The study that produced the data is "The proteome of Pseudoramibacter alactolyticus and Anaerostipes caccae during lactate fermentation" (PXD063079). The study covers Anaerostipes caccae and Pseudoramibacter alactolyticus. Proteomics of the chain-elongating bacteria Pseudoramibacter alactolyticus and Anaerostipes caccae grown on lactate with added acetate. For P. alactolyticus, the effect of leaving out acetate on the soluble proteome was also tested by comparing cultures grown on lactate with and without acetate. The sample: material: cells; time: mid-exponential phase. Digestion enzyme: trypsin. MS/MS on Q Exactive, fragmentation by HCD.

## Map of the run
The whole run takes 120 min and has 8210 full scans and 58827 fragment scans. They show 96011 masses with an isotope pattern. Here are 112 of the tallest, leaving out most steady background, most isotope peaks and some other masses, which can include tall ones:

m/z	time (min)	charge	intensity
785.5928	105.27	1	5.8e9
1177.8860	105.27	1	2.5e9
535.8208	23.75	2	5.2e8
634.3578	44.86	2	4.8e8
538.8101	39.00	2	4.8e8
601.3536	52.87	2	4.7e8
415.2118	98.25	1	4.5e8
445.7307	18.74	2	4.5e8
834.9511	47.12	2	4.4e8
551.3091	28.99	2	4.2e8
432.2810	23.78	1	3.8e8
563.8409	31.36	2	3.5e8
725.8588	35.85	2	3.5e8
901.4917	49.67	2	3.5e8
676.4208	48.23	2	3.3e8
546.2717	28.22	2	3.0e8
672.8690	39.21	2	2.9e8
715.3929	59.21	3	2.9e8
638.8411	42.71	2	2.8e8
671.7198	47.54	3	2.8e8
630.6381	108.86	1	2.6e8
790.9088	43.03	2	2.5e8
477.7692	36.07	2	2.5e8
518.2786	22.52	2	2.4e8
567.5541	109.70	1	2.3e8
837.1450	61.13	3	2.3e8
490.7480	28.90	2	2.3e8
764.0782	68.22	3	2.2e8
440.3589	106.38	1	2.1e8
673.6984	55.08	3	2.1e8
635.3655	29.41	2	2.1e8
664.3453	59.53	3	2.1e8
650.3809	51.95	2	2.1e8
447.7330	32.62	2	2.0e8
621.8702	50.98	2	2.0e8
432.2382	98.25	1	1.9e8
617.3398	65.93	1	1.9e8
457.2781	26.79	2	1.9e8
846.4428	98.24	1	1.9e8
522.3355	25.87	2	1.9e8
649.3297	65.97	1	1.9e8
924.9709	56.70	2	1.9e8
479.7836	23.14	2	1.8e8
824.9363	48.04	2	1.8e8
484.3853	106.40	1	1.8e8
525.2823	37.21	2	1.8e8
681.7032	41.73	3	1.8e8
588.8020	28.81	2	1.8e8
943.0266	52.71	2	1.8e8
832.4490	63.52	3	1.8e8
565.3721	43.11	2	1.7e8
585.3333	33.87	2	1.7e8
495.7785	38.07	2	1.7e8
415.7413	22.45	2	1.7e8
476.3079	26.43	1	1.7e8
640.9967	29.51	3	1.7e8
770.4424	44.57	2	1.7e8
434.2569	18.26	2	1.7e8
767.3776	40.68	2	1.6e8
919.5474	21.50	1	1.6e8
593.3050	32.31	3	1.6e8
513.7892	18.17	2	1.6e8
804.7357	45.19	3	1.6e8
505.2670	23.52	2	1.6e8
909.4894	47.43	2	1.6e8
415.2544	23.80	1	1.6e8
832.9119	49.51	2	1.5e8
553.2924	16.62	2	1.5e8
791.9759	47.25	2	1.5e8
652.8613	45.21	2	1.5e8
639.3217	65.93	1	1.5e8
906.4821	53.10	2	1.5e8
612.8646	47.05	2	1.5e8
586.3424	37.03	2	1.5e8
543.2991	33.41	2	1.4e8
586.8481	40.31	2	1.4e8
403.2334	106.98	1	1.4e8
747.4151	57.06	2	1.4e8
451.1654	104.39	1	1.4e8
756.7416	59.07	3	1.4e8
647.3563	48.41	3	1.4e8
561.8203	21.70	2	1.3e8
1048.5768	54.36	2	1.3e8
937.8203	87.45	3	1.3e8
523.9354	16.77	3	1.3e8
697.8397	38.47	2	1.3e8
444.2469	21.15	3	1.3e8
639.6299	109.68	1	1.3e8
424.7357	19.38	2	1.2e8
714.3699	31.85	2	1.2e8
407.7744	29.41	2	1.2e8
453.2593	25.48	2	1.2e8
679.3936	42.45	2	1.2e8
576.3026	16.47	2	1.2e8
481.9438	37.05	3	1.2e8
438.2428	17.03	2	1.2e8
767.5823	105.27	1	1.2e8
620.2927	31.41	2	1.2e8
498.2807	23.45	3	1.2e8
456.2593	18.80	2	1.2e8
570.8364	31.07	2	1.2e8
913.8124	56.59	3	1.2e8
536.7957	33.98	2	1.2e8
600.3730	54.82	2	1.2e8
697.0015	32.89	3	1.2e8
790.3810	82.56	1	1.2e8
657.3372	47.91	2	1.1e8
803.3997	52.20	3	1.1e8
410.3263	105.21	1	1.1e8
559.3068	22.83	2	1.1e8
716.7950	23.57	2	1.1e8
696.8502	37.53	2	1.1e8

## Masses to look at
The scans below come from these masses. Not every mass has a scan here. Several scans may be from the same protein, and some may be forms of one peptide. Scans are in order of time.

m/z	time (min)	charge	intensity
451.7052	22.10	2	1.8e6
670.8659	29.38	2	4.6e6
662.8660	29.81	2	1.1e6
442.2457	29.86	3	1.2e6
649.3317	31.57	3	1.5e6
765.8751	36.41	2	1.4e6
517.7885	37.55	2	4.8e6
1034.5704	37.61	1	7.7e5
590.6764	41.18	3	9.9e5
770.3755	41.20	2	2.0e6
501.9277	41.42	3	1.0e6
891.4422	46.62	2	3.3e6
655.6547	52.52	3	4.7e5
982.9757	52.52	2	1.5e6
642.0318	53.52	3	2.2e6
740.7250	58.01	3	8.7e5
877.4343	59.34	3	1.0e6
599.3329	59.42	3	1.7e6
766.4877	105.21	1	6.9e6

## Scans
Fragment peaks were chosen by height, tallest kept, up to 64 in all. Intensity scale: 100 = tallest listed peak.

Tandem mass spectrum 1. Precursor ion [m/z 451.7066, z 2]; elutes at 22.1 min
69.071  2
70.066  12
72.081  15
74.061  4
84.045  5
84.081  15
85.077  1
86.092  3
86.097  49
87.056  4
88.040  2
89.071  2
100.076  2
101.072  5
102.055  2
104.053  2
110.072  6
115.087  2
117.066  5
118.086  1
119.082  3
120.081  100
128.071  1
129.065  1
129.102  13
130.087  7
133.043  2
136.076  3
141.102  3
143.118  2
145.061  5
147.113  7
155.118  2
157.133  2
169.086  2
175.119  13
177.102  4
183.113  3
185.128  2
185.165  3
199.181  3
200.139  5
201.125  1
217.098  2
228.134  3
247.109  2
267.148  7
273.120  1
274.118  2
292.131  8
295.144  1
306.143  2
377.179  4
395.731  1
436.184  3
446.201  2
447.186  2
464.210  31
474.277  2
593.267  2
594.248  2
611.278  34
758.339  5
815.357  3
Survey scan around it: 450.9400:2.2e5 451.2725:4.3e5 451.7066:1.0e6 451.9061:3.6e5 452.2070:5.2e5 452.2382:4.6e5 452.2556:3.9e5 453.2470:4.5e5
Ion assignments: y1 175.119, y3 377.179, y4 464.210, y5 611.278, y5++ 306.143, b2 145.061, b3 292.131, y2-NH3 273.120, y4-H2O 446.201, y4-NH3 447.186, y5-H2O 593.267, y5-NH3 594.248, b3-H2O 274.118, a2 117.066, internal-FF-CO 267.148, internal-FF 295.144, imm(D) 88.040, imm(F) 120.081
Match: SGFFSSDR [secure, 99%]
Source protein: Alpha-1,4 glucan phosphorylase (glgP, B0M9V7, Anaerostipes caccae)

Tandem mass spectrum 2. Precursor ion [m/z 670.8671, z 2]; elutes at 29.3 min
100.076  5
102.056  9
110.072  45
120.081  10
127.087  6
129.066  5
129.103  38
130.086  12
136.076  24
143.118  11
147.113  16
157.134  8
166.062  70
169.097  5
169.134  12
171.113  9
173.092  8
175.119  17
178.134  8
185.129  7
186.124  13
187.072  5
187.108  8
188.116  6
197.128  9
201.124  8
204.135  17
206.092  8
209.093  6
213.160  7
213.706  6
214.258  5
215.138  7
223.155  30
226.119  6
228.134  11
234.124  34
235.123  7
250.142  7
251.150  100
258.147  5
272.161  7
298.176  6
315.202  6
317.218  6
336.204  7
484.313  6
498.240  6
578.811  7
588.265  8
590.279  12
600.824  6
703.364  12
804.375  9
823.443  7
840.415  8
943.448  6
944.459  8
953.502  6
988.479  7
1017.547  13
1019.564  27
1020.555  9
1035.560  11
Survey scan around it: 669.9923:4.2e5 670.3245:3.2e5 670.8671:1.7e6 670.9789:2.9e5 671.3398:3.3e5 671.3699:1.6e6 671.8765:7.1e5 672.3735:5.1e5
Ion assignments: none
Match: unidentified

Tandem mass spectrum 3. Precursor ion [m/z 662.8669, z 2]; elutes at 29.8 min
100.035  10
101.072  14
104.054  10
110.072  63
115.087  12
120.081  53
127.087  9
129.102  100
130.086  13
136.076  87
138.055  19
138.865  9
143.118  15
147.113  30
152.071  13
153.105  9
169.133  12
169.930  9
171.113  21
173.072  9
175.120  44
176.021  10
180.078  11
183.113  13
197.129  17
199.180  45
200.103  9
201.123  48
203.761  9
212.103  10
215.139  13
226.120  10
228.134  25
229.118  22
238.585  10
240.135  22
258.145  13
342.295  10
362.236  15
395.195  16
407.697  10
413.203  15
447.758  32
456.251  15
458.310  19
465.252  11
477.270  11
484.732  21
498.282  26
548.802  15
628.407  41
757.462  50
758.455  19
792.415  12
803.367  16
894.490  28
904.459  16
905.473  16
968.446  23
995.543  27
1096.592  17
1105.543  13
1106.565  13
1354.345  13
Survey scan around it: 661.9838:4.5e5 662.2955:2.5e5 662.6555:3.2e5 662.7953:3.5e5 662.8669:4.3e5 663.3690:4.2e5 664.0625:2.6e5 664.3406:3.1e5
Ion assignments: y1 175.120, y4 458.310, y6 628.407, y7 757.462, y8++ 447.758, y9 995.543, y9++ 498.282, y10 1096.592, y10++ 548.802, b2 229.118, b4-H2O 413.203, a2 201.123, internal-AVG 228.134, imm(H) 110.072
Match: DLTTHEAVGLIR [secure, 99%]
Source protein: PHP domain protein (ANACAC_00847, B0MBC0, Anaerostipes caccae)

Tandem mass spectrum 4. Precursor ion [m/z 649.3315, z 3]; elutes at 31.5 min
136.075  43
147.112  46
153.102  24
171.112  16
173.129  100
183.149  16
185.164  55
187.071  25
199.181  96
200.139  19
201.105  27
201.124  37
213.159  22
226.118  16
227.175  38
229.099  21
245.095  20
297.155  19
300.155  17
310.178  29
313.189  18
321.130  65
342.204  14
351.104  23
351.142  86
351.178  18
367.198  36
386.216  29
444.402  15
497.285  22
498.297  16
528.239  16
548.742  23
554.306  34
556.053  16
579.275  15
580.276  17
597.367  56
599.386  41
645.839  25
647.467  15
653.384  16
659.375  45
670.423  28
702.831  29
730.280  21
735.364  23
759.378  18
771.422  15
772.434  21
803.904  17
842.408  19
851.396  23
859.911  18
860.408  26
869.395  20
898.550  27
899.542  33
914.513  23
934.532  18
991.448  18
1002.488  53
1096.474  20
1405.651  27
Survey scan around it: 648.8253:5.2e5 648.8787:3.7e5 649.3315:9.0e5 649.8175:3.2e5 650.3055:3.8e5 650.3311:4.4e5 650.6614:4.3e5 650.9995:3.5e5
Ion assignments: y1 147.112, y6 659.375, y9 1002.488, y13++ 702.831, y14++ 759.378, y16++ 859.911, b2 227.175, b16++ 842.408, y16-NH3++ 851.396, a2 199.181, y16++ isotope 860.408
Match: LINSIGDMVNNDPATKDK as its M+1 isotope [probable, 85%]
Source protein: Alpha-1,4 glucan phosphorylase (glgP, B0M9V7, Anaerostipes caccae)

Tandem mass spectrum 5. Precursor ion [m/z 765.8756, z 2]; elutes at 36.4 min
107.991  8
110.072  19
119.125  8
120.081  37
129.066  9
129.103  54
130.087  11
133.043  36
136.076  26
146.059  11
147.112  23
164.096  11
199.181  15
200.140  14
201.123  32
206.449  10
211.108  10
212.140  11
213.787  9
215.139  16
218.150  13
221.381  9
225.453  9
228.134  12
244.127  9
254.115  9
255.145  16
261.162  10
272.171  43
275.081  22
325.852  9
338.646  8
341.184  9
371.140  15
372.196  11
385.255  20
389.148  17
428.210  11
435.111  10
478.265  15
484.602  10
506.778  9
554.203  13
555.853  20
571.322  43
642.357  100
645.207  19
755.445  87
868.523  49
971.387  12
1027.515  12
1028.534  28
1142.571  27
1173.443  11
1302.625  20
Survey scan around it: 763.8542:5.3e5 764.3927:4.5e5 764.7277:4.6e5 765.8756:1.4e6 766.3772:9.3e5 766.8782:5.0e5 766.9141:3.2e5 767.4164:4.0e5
Ion assignments: y2 272.171, y3 385.255, y5 571.322, y6 642.357, y7 755.445, y8 868.523, y11 1302.625, b3 389.148, y2-NH3 255.145, b2-H2O 211.108, b3-H2O 371.140, b5-H2O 645.207, a2 201.123, internal-AG 129.066, internal-C[Carbamidomethyl]N 275.081, internal-C[Carbamidomethyl]NC[Carbamidomethyl] 435.111, imm(C(cam)) 133.043
Match: EVC[Carbamidomethyl]NC[Carbamidomethyl]LIAGELPR [secure, 99%]
Source protein: Alpha-1,4 glucan phosphorylase (glgP, B0M9V7, Anaerostipes caccae)

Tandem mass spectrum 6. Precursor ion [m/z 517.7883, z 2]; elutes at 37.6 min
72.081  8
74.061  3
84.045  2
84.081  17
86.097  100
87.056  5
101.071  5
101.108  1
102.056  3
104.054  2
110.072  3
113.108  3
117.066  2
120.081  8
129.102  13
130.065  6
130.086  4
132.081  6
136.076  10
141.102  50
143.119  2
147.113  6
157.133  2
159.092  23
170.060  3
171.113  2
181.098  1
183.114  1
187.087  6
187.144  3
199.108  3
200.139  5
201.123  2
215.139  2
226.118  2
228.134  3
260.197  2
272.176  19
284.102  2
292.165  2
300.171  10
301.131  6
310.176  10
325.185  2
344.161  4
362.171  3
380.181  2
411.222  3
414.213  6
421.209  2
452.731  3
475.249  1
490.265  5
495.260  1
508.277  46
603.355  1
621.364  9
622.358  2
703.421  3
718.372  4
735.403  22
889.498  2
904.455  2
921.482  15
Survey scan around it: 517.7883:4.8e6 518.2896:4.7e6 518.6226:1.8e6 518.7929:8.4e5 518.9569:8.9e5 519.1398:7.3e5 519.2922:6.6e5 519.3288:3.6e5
Ion assignments: y1 147.113, y2 310.176, y3 411.222, y4 508.277, y5 621.364, y6 735.403, y7 921.482, b2 300.171, b3 414.213, y1-H2O 129.102, y1-NH3 130.086, y2-H2O 292.165, y4-H2O 490.265, y5-H2O 603.355, y6-NH3 718.372, y7-NH3 904.455, y7-NH3++ 452.731, a2 272.176, internal-PT-CO 171.113, internal-PT-H2O 181.098, internal-PT 199.108, internal-NL-CO 200.139, internal-NL 228.134, internal-WN 301.131, internal-NLP 325.185, internal-PTY-H2O 344.161, internal-PTY 362.171, imm(T) 74.061, imm(K-NH3) 84.081, imm(L/I) 86.097, imm(N) 87.056, imm(K) 101.108, imm(Y) 136.076, imm(W) 159.092
Match: IWNLPTYK [secure, 99%]
Source protein: Alpha-1,4 glucan phosphorylase (glgP, B0M9V7, Anaerostipes caccae)

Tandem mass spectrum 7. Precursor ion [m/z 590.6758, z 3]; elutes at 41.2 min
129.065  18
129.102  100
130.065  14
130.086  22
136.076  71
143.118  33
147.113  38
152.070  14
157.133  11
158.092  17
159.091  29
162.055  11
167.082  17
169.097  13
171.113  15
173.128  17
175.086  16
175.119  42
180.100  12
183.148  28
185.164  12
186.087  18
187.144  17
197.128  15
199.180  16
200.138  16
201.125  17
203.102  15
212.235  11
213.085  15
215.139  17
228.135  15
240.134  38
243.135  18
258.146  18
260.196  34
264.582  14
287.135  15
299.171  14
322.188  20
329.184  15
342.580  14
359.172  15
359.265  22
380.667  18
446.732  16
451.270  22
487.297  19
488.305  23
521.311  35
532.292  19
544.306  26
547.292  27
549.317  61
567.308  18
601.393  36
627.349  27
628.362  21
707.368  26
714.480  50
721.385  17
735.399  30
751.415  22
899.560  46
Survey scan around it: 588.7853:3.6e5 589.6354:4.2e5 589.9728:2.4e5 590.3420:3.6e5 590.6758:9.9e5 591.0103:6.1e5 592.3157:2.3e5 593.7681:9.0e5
Ion assignments: y1 147.113, y2 260.196, y3 359.265, y4 488.305, y5 601.393, y6 714.480, y8 899.560, b2 258.146, b3 329.184, y1-H2O 129.102, y1-NH3 130.086, b2-H2O 240.134, b5-H2O 521.311, internal-TGQ 287.135, internal-GQL 299.171
Match: EKAPIETTGQLIEVIK as its M+1 isotope [secure, 99%]
Source protein: Ribosomal RNA small subunit methyltransferase H (rsmH, B0M968, Anaerostipes caccae)

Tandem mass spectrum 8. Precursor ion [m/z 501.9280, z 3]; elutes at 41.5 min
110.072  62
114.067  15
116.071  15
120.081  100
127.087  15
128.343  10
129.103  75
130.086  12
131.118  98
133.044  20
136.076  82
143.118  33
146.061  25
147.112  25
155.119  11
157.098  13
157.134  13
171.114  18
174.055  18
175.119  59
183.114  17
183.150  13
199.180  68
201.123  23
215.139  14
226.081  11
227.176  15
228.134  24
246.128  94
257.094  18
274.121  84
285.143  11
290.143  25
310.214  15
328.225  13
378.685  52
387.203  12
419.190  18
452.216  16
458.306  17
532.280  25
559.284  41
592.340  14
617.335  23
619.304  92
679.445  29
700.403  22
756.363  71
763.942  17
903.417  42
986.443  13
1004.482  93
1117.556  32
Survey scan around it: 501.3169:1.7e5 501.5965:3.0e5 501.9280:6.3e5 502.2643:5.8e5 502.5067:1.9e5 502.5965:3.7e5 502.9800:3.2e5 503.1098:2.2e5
Ion assignments: y1 175.119, y2 290.143, y3 419.190, y4 532.280, y5 619.304, y6 756.363, y6++ 378.685, y7 903.417, y7++ 452.216, y8 1004.482, y9 1117.556, y9++ 559.284, b2 274.121, b3 387.203, a2 246.128, internal-SL-H2O 183.114, internal-II-CO 199.180, internal-SL 201.123, internal-IT 215.139, internal-II 227.176, internal-IIT-H2O 310.214, internal-IIT 328.225, imm(H) 110.072, imm(F) 120.081, imm(C(cam)) 133.044
Match: LC[Carbamidomethyl]IITFHSLEDR [secure, 99%]
Source protein: Ribosomal RNA small subunit methyltransferase H (rsmH, B0M968, Anaerostipes caccae)

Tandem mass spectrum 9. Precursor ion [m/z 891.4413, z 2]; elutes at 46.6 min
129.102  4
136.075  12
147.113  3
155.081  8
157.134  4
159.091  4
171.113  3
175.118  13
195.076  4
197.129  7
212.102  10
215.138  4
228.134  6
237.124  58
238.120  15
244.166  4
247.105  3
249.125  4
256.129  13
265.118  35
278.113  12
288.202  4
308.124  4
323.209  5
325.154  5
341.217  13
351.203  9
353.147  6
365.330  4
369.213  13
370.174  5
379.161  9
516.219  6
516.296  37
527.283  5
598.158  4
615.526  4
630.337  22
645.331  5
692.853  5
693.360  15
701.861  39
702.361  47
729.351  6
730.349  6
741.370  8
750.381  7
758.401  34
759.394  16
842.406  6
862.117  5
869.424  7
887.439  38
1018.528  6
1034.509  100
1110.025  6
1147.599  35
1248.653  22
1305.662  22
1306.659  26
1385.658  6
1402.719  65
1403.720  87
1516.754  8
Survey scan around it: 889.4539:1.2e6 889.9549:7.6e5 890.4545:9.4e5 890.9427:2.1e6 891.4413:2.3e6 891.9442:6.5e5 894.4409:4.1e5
Ion assignments: y1 175.118, y2 288.202, y4 516.296, y5 630.337, y6 758.401, y7 887.439, y8 1034.509, y9 1147.599, y10 1248.653, y11 1305.662, y12 1402.719, y12++ 701.861, y13 1516.754, b2 265.118, b3 379.161, y6-NH3 741.370, y7-H2O 869.424, y12-H2O++ 692.853, b2-H2O 247.105, b7-H2O 729.351, b7-NH3 730.349, a2 237.124, internal-PG 155.081, internal-TI-H2O 197.129, internal-NP 212.102, internal-TI 215.138, internal-PGT-H2O 238.120, internal-PGT 256.129, internal-YN 278.113, internal-PGTI 369.213, internal-NPGT 370.174, imm(Y) 136.075, y12-H2O++ isotope 693.360, y12++ isotope 702.361, y11 isotope 1306.659, y12 isotope 1403.720
Match: TYNPGTIFEQNPMIR as its M+1 isotope [secure, 99%]
Source protein: Alpha-1,4 glucan phosphorylase (glgP, B0M9V7, Anaerostipes caccae)

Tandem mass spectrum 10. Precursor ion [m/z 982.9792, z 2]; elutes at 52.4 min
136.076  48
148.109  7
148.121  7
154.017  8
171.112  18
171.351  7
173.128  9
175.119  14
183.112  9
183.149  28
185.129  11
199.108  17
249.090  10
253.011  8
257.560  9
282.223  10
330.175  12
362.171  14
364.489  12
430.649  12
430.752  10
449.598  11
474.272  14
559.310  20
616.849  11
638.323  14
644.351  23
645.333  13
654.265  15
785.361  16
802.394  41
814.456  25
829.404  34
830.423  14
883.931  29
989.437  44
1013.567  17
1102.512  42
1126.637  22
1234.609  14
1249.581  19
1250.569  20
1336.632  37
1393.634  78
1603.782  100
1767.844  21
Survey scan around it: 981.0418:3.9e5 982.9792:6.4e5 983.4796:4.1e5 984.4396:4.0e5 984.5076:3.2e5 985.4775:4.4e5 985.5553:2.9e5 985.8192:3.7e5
Ion assignments: y1 175.119, y4 474.272, y7 829.404, y8 989.437, y9 1102.512, y10 1249.581, y11 1336.632, y12 1393.634, y14 1603.782, y14++ 802.394, y15++ 883.931, b2 199.108, b3 362.171, a2 171.112, imm(Y) 136.076
Match: TPYPIGSFLC[Carbamidomethyl]PEEGLER [secure, 99%]
Source protein: PHP domain protein (ANACAC_00847, B0MBC0, Anaerostipes caccae)

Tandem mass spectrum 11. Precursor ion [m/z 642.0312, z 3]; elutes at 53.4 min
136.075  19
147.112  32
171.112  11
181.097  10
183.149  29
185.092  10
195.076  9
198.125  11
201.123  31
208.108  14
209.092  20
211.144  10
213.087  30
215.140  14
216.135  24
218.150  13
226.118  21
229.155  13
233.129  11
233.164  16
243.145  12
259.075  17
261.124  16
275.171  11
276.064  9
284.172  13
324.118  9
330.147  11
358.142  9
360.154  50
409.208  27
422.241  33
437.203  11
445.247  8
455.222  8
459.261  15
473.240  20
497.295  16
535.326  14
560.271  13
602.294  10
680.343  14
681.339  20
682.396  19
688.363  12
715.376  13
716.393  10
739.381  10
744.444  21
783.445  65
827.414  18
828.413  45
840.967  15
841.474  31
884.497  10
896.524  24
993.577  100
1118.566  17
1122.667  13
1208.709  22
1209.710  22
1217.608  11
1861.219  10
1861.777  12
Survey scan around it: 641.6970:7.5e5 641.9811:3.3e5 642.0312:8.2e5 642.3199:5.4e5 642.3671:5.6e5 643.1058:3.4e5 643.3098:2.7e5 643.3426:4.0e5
Ion assignments: y1 147.112, y2 218.150, y3 275.171, y4 422.241, y5 535.326, y6 682.396, y7 783.445, y8 896.524, y9 993.577, y9++ 497.295, y11 1208.709, y15++ 840.967, b2 243.145, b4 455.222, b5 602.294, b6 715.376, y2-NH3 201.123, b2-NH3 226.118, internal-PDF 360.154, internal-PITF 459.261, internal-PDFL 473.240, internal-PDFLS 560.271, internal-PDFLSK 688.363, y15++ isotope 841.474, y11 isotope 1209.710
Match: KNPDFLSKPITFIFGAK as its M+1 isotope [secure, 99%]
Source protein: Alpha-1,4 glucan phosphorylase (glgP, B0M9V7, Anaerostipes caccae)

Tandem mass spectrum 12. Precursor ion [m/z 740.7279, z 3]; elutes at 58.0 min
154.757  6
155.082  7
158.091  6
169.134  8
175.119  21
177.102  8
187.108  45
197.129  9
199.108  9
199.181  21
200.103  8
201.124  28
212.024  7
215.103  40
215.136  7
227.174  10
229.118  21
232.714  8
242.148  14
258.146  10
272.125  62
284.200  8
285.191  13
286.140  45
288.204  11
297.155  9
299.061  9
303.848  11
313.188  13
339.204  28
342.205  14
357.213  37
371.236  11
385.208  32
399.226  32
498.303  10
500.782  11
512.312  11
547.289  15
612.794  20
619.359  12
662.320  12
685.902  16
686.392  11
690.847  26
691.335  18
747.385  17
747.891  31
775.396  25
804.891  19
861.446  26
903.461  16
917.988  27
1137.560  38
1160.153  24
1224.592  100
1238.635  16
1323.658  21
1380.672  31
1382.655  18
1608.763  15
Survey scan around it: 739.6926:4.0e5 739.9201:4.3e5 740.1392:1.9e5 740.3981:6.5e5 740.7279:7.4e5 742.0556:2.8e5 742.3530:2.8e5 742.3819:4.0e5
Ion assignments: y1 175.119, y4 547.289, y5 662.320, y6 775.396, y7 903.461, y9 1137.560, y10 1224.592, y10++ 612.794, y11 1323.658, y12 1380.672, y12++ 690.847, y13++ 747.385, y14 1608.763, y14++ 804.891, y15++ 861.446, y16++ 917.988, b2 215.103, b3 272.125, b4 385.208, y1-NH3 158.091, a2 187.108, a4 357.213, internal-IL-CO 199.181, internal-LD-CO 201.124, internal-IL 227.174, internal-LD 229.118, internal-QL 242.148, internal-EK 258.146, internal-GIL 284.200, internal-DGI 286.140, internal-LLD 342.205, internal-DGIL 399.226, y13++ isotope 747.891
Match: VDGILLDLGVSSFQLDEKDR as its M+1 isotope [secure, 99%]
Source protein: Ribosomal RNA small subunit methyltransferase H (rsmH, B0M968, Anaerostipes caccae)

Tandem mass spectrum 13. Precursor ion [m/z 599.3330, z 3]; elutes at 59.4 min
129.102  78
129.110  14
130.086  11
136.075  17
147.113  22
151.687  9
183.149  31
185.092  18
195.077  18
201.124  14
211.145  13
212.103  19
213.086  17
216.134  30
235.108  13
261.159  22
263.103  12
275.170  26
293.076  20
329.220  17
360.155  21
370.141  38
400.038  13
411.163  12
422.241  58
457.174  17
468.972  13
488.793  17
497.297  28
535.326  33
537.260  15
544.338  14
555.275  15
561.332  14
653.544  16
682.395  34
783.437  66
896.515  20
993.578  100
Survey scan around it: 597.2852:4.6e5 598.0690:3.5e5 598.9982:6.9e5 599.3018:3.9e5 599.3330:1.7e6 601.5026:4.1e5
Ion assignments: y1 147.113, y3 275.170, y4 422.241, y5 535.326, y6 682.395, y7 783.437, y8 896.515, y9 993.578, y9++ 497.297, y10++ 561.332, b2 212.103, y1-H2O 129.102, y1-NH3 130.086, y2-NH3 201.124, b2-NH3 195.077, b4-NH3 457.174, internal-PI-CO 183.149, internal-PD-CO 185.092, internal-PI 211.145, internal-PD 213.086, internal-SK 216.134, internal-DF-CO 235.108, internal-FL 261.159, internal-DF 263.103, internal-LSK 329.220, internal-PDF 360.155
Match: NPDFLSKPITFIFGAK as its M+1 isotope [secure, 99%]
Source protein: Alpha-1,4 glucan phosphorylase (glgP, B0M9V7, Anaerostipes caccae)

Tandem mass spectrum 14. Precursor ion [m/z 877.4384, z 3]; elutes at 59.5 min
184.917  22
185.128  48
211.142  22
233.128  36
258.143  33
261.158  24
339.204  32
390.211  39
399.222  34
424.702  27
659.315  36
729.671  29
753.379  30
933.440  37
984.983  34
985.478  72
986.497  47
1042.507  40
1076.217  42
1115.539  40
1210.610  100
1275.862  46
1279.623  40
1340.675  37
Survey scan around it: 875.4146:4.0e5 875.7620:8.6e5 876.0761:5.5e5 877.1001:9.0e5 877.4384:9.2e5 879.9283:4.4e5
Ion assignments: none
Match: not identified

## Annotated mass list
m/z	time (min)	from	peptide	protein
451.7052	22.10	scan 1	SGFFSSDR	glgP
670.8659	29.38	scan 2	unassigned	-
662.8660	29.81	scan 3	DLTTHEAVGLIR	PHP domain protein (B0MBC0)
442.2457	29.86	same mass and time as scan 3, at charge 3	DLTTHEAVGLIR	PHP domain protein (B0MBC0)
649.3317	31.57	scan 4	LINSIGDMVNNDPATKDK as its M+1 isotope	glgP
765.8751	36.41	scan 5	EVC[Carbamidomethyl]NC[Carbamidomethyl]LIAGELPR	glgP
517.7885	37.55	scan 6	IWNLPTYK	glgP
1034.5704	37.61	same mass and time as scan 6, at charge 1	IWNLPTYK	glgP
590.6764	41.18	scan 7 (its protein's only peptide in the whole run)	EKAPIETTGQLIEVIK as its M+1 isotope	rsmH (rests on one peptide)
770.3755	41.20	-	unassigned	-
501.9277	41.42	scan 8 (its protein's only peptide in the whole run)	LC[Carbamidomethyl]IITFHSLEDR	rsmH (rests on one peptide)
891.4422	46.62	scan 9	TYNPGTIFEQNPMIR as its M+1 isotope	glgP
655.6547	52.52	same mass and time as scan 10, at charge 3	TPYPIGSFLC[Carbamidomethyl]PEEGLER	PHP domain protein (B0MBC0)
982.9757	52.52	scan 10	TPYPIGSFLC[Carbamidomethyl]PEEGLER	PHP domain protein (B0MBC0)
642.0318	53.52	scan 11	KNPDFLSKPITFIFGAK as its M+1 isotope	glgP
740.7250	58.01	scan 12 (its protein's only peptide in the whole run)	VDGILLDLGVSSFQLDEKDR as its M+1 isotope	rsmH (rests on one peptide)
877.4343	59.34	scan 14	unassigned	-
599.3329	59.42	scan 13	NPDFLSKPITFIFGAK as its M+1 isotope	glgP
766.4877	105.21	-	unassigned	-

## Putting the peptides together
- Scans 1, 4, 5, 6, 9, 11 and 13: 7 peptides of Alpha-1,4 glucan phosphorylase (glgP, B0M9V7, Anaerostipes caccae). These scans cover residues 571-587, 601-618, 705-732, 794-801 and 810-817 of its 817 residues.
- Scans 3 and 10: 2 peptides of PHP domain protein (ANACAC_00847, B0MBC0, Anaerostipes caccae). These scans cover residues 170-181 and 252-268 of its 301 residues.
- Scans 7, 8 and 12: 3 peptides of Ribosomal RNA small subunit methyltransferase H (rsmH, B0M968, Anaerostipes caccae). These scans cover residues 95-114, 173-188 and 238-249 of its 311 residues.